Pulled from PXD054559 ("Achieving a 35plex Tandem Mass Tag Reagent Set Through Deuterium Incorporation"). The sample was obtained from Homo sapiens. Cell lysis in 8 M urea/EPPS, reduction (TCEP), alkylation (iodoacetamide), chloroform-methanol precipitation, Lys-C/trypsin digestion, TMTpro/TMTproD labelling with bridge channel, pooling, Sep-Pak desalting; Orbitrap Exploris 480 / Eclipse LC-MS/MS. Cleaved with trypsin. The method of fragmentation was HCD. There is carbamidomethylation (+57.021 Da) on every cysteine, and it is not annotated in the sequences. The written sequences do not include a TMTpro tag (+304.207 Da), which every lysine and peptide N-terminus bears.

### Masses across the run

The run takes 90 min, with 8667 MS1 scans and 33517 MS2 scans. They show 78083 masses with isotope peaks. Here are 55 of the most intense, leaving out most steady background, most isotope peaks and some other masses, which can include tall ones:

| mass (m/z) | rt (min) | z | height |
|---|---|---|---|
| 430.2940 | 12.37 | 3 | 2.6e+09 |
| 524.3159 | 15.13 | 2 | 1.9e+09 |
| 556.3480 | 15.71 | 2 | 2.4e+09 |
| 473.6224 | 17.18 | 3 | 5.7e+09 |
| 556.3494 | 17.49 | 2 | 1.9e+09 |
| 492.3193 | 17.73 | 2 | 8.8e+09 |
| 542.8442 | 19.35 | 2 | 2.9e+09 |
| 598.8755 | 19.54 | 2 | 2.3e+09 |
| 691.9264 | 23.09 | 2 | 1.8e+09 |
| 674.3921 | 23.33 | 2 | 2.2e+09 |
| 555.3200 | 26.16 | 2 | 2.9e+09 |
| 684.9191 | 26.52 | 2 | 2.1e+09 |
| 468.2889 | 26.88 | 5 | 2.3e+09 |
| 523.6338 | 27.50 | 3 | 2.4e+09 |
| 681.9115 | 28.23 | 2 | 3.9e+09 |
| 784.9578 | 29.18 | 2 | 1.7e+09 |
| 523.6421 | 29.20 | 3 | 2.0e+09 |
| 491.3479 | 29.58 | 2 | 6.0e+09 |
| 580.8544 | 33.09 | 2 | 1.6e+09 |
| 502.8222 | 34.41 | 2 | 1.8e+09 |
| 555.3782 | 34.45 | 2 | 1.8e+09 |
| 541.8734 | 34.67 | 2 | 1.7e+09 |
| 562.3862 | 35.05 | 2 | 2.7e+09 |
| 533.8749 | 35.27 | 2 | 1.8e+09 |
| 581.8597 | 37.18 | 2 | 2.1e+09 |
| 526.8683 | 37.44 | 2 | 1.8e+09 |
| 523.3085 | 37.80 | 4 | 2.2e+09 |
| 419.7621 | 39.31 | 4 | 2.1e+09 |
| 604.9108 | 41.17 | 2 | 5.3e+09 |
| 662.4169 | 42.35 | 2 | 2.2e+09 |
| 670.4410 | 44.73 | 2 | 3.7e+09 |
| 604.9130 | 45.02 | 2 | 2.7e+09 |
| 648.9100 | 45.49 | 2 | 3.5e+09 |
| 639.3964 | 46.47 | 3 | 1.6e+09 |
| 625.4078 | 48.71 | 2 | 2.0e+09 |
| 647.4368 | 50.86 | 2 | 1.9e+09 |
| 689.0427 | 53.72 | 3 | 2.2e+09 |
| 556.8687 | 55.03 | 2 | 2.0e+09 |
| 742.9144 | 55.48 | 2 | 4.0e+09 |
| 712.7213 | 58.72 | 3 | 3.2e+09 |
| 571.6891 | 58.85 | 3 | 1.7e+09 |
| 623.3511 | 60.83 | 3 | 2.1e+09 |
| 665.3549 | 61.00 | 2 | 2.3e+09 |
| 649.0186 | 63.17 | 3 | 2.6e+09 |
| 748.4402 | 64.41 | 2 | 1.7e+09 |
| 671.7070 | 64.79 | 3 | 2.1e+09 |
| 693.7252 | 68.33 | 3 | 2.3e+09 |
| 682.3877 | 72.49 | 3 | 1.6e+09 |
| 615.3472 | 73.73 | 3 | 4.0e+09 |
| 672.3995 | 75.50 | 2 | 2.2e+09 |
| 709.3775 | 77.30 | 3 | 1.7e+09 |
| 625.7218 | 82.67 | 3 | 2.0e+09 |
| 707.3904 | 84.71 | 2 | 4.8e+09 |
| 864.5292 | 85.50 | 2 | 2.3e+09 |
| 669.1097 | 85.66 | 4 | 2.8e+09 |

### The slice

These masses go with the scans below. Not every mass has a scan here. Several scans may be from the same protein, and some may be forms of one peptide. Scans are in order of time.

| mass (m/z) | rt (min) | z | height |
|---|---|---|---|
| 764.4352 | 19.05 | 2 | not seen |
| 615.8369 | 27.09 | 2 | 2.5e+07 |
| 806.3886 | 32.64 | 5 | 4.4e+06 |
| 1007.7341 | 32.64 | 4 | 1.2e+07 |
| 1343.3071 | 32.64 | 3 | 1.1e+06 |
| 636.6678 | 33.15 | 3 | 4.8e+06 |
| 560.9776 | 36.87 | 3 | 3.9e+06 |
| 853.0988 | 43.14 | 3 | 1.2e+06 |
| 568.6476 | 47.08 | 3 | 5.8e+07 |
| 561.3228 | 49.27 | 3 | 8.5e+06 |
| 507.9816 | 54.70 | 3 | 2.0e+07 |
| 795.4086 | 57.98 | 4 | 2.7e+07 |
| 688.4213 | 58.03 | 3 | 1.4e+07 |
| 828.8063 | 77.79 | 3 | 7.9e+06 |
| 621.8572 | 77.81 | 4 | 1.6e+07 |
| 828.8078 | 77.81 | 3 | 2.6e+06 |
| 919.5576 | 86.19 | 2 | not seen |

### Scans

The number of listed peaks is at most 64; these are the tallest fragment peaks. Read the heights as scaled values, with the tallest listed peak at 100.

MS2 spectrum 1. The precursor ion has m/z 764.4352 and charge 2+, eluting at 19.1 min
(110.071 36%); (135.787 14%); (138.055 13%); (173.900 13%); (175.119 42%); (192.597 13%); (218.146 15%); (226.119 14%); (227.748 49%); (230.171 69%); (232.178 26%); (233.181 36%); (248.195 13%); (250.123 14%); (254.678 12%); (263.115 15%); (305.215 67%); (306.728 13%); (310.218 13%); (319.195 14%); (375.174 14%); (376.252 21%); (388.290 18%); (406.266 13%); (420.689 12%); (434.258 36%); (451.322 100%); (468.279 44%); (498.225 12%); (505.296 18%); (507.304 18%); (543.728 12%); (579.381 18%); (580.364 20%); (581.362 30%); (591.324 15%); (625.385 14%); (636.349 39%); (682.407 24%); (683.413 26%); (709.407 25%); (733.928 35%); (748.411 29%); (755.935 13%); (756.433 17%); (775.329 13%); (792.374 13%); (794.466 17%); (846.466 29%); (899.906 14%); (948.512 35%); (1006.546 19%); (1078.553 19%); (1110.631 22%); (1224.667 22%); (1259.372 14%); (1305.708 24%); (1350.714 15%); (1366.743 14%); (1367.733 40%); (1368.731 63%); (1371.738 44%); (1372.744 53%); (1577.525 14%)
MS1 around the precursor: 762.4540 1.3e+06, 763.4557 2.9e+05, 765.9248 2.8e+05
Rank 1: YLTHEEK (85%)
Assigned peaks:
110.071 → immonium H
305.215 → whole tag
451.322 → y1
468.279 → b1
580.364 → y2
581.362 → b2
682.407 → b3
709.407 → y3
846.466 → y4
948.512 → b5

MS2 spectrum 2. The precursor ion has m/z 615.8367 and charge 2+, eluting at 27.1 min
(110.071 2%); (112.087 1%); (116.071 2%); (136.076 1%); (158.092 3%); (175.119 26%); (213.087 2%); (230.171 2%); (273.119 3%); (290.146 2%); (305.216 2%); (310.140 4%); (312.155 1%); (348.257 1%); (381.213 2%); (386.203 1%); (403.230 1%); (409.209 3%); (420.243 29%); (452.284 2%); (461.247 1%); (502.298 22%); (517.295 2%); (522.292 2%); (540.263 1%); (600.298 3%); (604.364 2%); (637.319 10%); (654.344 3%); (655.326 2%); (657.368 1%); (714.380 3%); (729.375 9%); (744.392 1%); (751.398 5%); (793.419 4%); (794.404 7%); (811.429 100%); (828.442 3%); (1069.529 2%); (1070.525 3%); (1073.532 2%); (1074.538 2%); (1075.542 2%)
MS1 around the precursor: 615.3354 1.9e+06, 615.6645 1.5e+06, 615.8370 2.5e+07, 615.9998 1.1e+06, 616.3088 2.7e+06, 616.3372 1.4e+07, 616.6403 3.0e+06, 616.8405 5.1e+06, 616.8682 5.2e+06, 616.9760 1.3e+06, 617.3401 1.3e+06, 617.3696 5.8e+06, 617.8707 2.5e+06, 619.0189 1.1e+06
Rank 1: DPPDVLDR (99%)
Assigned peaks:
112.087 → immonium R-NH3
158.092 → y1-NH3
175.119 → y1
213.087 → internal-PD
273.119 → y2-NH3
290.146 → y2
305.216 → whole tag
310.140 → internal-PPD
312.155 → internal-PDV
386.203 → y3-NH3
403.230 → y3
409.209 → internal-PPDV
420.243 → b1
502.298 → y4
517.295 → b2
522.292 → internal-PPDVL
540.263 → internal-PDVLD
600.298 → y5-NH3
637.319 → internal-PPDVLD
714.380 → y6
729.375 → b4
793.419 → y7-H2O
794.404 → y7-NH3
811.429 → y7
828.442 → b5

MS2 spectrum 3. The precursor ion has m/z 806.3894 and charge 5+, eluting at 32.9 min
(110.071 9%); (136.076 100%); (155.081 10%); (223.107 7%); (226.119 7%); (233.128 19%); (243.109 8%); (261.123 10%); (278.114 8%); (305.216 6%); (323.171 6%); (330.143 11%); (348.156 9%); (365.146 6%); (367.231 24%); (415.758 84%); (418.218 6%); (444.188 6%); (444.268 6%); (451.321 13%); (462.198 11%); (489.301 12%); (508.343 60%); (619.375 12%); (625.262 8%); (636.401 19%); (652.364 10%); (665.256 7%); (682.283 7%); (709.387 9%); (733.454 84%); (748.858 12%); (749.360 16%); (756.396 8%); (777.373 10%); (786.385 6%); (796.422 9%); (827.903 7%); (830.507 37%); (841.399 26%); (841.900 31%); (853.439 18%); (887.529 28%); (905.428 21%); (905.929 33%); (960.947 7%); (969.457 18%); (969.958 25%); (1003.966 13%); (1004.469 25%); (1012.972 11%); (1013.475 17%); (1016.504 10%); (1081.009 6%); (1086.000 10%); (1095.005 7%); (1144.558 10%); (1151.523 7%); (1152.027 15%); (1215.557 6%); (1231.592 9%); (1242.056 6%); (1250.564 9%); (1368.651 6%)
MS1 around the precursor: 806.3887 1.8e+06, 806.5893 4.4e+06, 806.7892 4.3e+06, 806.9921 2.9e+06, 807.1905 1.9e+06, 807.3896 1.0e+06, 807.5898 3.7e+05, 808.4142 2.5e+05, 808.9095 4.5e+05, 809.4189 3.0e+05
Rank 1: PSYGSGYQSHQGQQQSYNQSPYSNYGPPQGK (99%)
Assigned peaks:
110.071 → immonium H
136.076 → immonium Y
155.081 → internal-GP
226.119 → internal-PQ
233.128 → internal-PY-CO
243.109 → internal-NQ
261.123 → internal-PY
278.114 → internal-YN
305.216 → whole tag
323.171 → internal-PPQ
330.143 → internal-NQS
348.156 → internal-SPY
365.146 → internal-SYN
367.231 → y4^2
415.758 → y5^2
444.268 → y6^2
451.321 → y1
462.198 → internal-PYSN
489.301 → b2
508.343 → y2
619.375 → y3-NH3
625.262 → internal-PYSNY
636.401 → y3
652.364 → b3
682.283 → internal-PYSNYG
709.387 → b4
733.454 → y4
748.858 → b11^2
749.360 → b11^2 13C
756.396 → y11^2
777.373 → b12^2
796.422 → b5
830.507 → y5
841.399 → b13^2
841.900 → b13^2 13C
853.439 → b6
887.529 → y6
905.428 → b14^2
905.929 → b14^2 13C
960.947 → b15-NH3^2
969.457 → b15^2
969.958 → b15^2 13C
1003.966 → b16-H2O^2
1004.469 → b16-NH3^2
1012.972 → b16^2
1013.475 → b16^2 13C
1016.504 → b7
1086.000 → b17-NH3^2
1144.558 → b8
1151.523 → b18^2
1152.027 → b18^2 13C
1215.557 → b19^2
1231.592 → b9
1250.564 → b20-NH3^2
1368.651 → b10

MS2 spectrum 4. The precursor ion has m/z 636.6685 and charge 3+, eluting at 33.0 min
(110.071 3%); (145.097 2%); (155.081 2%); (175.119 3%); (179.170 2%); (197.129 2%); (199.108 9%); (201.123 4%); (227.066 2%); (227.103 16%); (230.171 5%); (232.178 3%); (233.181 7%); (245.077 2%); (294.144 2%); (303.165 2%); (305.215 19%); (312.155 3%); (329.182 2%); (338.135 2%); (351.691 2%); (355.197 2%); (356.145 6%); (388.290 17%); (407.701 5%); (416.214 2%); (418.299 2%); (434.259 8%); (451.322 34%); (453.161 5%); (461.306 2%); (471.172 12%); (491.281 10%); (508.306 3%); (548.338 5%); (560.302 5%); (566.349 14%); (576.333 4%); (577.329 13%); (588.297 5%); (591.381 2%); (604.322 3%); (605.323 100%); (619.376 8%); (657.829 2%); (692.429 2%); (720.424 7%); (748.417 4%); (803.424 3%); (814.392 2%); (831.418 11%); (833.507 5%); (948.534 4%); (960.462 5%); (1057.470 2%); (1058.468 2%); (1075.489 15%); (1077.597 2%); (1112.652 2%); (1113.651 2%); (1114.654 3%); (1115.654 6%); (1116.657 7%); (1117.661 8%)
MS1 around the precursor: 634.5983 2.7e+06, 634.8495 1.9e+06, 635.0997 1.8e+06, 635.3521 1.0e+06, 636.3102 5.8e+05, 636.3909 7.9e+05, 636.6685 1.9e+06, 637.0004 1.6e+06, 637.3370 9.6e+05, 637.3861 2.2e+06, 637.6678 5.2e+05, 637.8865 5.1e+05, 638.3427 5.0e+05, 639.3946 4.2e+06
Rank 1: EGNPEEDLTAD[-18.0106]K (40%); EGNPEEDLT[-18.0106]ADK (40%)
Assigned peaks, assuming the first:
199.108 → internal-PE-CO
227.066 → internal-ED-H2O
227.103 → internal-PE
245.077 → internal-ED
305.215 → whole tag
338.135 → internal-PEE-H2O
356.145 → internal-PEE
434.259 → b1
451.322 → y1
471.172 → internal-PEED
491.281 → b2
548.338 → y2
577.329 → a3
588.297 → b3-NH3
605.323 → b3
619.376 → y3
720.424 → y4
803.424 → a5
814.392 → b5-NH3
831.418 → b5
833.507 → y5
948.534 → y6
960.462 → b6
1057.470 → b7-H2O
1058.468 → b7-NH3
1075.489 → b7

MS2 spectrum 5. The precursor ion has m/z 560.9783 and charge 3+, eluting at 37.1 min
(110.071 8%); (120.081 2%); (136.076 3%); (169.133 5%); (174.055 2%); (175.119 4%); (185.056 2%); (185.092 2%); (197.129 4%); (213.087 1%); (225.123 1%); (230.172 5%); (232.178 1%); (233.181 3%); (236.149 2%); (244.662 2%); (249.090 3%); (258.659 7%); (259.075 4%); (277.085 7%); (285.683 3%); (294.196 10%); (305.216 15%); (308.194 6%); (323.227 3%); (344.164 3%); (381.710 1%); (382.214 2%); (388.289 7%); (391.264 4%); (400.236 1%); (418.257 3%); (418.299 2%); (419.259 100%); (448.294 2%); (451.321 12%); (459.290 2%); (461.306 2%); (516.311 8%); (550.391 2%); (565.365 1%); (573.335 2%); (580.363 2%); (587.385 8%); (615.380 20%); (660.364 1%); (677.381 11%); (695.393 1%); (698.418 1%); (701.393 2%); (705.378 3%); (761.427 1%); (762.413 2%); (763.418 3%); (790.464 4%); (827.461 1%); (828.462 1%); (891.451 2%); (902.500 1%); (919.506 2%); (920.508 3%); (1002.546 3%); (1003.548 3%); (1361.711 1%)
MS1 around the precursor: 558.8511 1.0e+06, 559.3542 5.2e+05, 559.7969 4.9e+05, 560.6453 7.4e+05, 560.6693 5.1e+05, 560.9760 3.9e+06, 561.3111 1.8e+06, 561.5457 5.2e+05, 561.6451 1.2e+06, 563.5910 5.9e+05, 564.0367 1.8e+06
Rank 1: NPVM[+15.9949]ELN[-17.0265]EK (75%)
Assigned peaks:
169.133 → internal-PV-CO
197.129 → internal-PV
249.090 → internal-M[+15.9949]E-CO
259.075 → internal-M[+15.9949]E-H2O
277.085 → internal-M[+15.9949]E
305.216 → whole tag
344.164 → internal-PVM[+15.9949]
391.264 → a1
419.259 → b1
451.321 → y1
516.311 → b2
580.363 → y2
587.385 → a3
615.380 → b3
677.381 → y3
698.418 → b4-CH4SO
762.413 → b4
790.464 → y4
827.461 → b5-CH4SO
891.451 → b5
919.506 → y5
1002.546 → y6-CH4SO
1003.548 → y6-CH4SO 13C

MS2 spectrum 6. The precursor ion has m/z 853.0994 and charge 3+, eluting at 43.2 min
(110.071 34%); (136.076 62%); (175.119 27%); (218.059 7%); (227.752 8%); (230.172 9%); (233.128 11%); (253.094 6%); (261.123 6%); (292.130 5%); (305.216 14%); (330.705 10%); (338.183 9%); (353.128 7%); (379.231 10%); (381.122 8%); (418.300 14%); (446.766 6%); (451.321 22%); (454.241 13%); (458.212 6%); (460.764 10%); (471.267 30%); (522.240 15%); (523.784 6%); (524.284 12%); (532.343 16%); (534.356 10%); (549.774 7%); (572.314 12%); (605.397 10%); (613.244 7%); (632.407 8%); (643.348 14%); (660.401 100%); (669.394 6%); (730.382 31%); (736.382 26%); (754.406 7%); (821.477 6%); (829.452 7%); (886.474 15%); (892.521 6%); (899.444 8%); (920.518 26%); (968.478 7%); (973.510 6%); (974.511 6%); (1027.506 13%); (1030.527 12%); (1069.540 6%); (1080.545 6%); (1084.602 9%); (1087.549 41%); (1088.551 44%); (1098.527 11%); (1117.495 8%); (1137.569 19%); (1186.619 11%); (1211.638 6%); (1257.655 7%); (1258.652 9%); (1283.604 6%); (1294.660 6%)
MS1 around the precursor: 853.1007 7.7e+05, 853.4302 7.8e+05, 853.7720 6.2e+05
Rank 1: LNQPYCGYAVGGSGVSATPAQR (99%)
Assigned peaks:
136.076 → immonium Y
175.119 → y1
218.059 → internal-CG
233.128 → internal-PY-CO
261.123 → internal-PY
292.130 → internal-GYA
305.216 → whole tag
381.122 → internal-YCG
418.300 → b1
454.241 → y4-NH3
471.267 → y4
532.343 → b2
572.314 → y5
632.407 → a3
643.348 → y6
660.401 → b3
730.382 → y7
829.452 → y8
886.474 → y9
892.521 → a5
920.518 → b5
973.510 → y10
974.511 → y10 13C
1030.527 → y11
1069.540 → y12-H2O
1080.545 → b6
1087.549 → y12
1088.551 → y12 13C
1137.569 → b7
1186.619 → y13
1257.655 → y14
1258.652 → y14 13C
1283.604 → b8-NH3

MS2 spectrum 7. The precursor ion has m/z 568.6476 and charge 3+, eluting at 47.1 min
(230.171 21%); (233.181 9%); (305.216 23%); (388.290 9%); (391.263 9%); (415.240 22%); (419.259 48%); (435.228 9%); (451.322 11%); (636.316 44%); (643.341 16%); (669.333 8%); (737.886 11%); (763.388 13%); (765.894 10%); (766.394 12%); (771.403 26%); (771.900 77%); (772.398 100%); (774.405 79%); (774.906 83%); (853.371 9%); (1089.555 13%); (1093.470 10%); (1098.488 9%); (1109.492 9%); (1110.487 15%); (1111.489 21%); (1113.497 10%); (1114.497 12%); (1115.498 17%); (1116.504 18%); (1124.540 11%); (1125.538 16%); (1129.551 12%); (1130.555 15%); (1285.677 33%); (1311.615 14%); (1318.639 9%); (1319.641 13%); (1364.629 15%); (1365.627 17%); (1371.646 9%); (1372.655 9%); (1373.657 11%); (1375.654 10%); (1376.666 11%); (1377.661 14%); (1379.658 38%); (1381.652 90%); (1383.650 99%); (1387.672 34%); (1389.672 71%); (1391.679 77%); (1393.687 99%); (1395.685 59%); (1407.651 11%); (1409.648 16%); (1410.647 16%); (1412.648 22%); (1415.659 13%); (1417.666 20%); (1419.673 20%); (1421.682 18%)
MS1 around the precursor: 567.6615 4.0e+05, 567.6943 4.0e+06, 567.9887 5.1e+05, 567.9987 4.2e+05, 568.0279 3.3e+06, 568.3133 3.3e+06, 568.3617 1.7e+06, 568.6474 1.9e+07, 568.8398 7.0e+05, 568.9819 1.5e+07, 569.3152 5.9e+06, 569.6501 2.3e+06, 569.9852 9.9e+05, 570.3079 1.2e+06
Rank 1: not identified

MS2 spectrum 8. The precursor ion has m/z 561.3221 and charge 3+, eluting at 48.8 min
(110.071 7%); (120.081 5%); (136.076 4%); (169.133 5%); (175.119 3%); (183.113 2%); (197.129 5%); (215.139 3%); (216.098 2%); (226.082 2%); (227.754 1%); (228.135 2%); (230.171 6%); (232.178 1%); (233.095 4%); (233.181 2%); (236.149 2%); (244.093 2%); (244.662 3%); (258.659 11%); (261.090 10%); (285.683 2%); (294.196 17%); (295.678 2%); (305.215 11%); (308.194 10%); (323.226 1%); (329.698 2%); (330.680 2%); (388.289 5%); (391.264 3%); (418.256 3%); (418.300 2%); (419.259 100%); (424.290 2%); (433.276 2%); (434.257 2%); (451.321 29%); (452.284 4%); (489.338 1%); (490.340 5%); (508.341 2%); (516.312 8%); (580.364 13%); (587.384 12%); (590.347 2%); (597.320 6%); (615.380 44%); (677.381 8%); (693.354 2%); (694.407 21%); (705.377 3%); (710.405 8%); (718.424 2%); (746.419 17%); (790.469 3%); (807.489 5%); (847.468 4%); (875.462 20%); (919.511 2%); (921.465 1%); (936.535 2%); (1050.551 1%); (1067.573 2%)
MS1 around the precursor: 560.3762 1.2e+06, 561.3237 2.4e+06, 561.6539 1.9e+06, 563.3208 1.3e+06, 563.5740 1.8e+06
Rank 1: NPVMELNEK (99%)
Assigned peaks:
169.133 → internal-PV-CO
197.129 → internal-PV
216.098 → internal-NE-CO
226.082 → internal-NE-H2O
228.135 → internal-LN
233.095 → internal-ME-CO
244.093 → internal-NE
261.090 → internal-ME
305.215 → whole tag
391.264 → a1
419.259 → b1
451.321 → y1
516.312 → b2
580.364 → y2
587.384 → a3
615.380 → b3
677.381 → y3-NH3
694.407 → y3
718.424 → a4
746.419 → b4
790.469 → y4-NH3
807.489 → y4
847.468 → a5
875.462 → b5
919.511 → y5-NH3
936.535 → y5
1050.551 → y6-NH3
1067.573 → y6

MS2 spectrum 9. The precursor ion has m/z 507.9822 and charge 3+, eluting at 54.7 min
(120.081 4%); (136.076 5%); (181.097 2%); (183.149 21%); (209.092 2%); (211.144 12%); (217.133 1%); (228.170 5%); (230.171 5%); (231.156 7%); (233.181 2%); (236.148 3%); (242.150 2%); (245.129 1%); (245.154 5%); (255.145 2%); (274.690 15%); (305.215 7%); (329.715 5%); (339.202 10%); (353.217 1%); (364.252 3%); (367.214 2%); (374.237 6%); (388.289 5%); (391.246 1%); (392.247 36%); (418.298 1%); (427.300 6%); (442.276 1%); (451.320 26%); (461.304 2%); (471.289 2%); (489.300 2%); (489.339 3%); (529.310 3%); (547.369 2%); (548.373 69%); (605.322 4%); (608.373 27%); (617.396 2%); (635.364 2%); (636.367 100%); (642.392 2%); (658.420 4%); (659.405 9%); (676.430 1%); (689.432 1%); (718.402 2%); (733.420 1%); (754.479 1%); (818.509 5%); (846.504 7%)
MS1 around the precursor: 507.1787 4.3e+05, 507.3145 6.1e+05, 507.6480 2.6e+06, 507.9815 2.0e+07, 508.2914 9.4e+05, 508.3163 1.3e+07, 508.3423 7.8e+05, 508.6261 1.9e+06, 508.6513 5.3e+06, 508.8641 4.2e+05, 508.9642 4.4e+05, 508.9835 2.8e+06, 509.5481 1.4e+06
Rank 1: SPFPLQPK (99%)
Assigned peaks:
120.081 → immonium F
183.149 → internal-PL-CO
211.144 → internal-PL
217.133 → internal-PF-CO
242.150 → internal-LQ
245.129 → internal-PF
274.690 → y2^2
305.215 → whole tag
339.202 → internal-PLQ
364.252 → a1
392.247 → b1
451.320 → y1
461.304 → a2
471.289 → b2-H2O
489.300 → b2
548.373 → y2
608.373 → a3
636.367 → b3
658.420 → y3-H2O
659.405 → y3-NH3
676.430 → y3
733.420 → b4
818.509 → a5
846.504 → b5

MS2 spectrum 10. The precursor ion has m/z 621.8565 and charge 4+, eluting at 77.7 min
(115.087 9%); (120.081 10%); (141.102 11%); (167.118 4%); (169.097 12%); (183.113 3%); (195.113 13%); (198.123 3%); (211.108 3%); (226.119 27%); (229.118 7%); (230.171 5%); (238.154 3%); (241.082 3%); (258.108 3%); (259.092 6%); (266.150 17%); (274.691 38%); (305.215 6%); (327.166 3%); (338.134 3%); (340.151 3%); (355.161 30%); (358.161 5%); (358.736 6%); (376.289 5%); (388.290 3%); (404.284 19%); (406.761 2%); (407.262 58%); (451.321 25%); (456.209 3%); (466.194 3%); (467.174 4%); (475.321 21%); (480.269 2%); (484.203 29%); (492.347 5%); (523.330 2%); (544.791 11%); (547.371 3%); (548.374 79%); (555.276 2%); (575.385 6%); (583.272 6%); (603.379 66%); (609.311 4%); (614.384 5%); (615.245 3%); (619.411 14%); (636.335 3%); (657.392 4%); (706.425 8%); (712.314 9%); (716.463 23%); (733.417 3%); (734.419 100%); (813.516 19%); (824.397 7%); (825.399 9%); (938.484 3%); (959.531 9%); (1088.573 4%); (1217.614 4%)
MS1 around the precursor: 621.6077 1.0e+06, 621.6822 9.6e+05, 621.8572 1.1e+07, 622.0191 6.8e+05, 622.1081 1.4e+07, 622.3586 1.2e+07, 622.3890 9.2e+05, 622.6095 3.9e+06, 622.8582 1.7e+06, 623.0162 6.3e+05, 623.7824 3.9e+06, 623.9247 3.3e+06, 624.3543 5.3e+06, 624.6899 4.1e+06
Rank 1: VAQMPQEEVELLPPAPK (99%)
Assigned peaks:
141.102 → internal-PA-CO
167.118 → internal-PP-CO
169.097 → internal-PA
195.113 → internal-PP
198.123 → internal-PQ-CO
211.108 → internal-EV-H2O
226.119 → internal-PQ
229.118 → internal-EV
241.082 → internal-EE-H2O
258.108 → internal-QE
259.092 → internal-EE
266.150 → internal-PPA
274.691 → y2^2
305.215 → whole tag
340.151 → internal-EEV-H2O
355.161 → internal-PQE
358.161 → internal-EEV
358.736 → y4^2
376.289 → a1
404.284 → b1
407.262 → y5^2
451.321 → y1
475.321 → b2
484.203 → internal-PQEE
548.374 → y2
575.385 → a3
583.272 → internal-PQEEV
603.379 → b3
619.411 → y3
706.425 → a4
712.314 → internal-PQEEVE
716.463 → y4
734.419 → b4
813.516 → y5
959.531 → b6
1088.573 → b7
1217.614 → b8

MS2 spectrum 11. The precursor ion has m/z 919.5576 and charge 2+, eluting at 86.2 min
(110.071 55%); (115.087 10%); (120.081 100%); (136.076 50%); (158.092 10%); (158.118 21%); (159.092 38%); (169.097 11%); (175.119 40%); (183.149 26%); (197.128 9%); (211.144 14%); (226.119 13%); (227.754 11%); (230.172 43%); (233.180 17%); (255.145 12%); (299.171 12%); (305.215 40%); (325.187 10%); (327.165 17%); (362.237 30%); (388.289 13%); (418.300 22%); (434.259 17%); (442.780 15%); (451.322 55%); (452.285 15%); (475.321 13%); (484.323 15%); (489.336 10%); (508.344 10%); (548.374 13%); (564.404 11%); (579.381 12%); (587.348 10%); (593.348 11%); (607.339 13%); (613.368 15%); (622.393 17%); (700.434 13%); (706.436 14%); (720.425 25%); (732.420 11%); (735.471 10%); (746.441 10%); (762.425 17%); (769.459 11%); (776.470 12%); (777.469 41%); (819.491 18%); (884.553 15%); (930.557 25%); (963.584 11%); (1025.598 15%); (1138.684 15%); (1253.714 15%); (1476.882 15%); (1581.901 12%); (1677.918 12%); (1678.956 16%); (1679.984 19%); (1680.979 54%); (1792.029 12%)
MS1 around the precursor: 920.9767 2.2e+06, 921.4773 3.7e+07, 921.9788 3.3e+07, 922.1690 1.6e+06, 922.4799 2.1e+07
Rank 1: GPQLLALVEEVLPR (99%)
Assigned peaks:
158.092 → y1-NH3
175.119 → y1
255.145 → y2-NH3
305.215 → whole tag
362.237 → b1
484.323 → y4
587.348 → b3
613.368 → y5
700.434 → b4
884.553 → b6
1025.598 → y9
1138.684 → y10
1476.882 → y13

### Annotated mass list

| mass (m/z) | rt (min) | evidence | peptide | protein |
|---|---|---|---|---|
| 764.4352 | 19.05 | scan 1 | YLTHEEK | PROSER2 |
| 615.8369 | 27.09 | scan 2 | DPPDVLDR | ILF3 (or a close relative) |
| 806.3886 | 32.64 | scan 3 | PSYGSGYQSHQGQQQSYNQSPYSNYGPPQGK | ILF3 |
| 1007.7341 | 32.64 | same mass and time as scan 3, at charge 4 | PSYGSGYQSHQGQQQSYNQSPYSNYGPPQGK | ILF3 |
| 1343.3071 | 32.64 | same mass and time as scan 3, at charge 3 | PSYGSGYQSHQGQQQSYNQSPYSNYGPPQGK | ILF3 |
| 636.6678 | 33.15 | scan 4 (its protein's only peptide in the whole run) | EGNPEEDLTAD[-18.0106]K (site uncertain) | CAPG (rests on one peptide) |
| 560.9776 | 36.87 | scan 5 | NPVM[+15.9949]ELN[-17.0265]EK (uncertain) | ILF3 (or a close relative), if the peptide is right |
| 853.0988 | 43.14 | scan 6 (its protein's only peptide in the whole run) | LNQPYCGYAVGGSGVSATPAQR | NLRX1 (rests on one peptide) |
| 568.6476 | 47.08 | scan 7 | unknown | - |
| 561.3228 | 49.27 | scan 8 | NPVMELNEK | ILF3 (or a close relative) |
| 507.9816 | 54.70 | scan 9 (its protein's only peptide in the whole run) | SPFPLQPK | INTS14 (rests on one peptide) |
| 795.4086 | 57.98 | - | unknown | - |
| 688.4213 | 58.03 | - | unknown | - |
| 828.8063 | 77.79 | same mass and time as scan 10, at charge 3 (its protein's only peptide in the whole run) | VAQMPQEEVELLPPAPK | BRD3 (rests on one peptide) |
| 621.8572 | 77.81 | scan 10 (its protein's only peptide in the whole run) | VAQMPQEEVELLPPAPK | BRD3 (rests on one peptide) |
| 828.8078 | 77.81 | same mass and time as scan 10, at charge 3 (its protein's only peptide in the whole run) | VAQMPQEEVELLPPAPK | BRD3 (rests on one peptide) |
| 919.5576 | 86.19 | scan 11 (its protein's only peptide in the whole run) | GPQLLALVEEVLPR | PODXL2 (rests on one peptide) |

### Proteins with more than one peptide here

- Scans 2, 3 and 8: 3 peptides of Interleukin enhancer-binding factor 3 (ILF3, Q12906). These scans cover residues 193-200, 527-535 and 743-773 of its 894 residues. 2 of the peptides could also come from a close relative. Scan 5 may belong here too.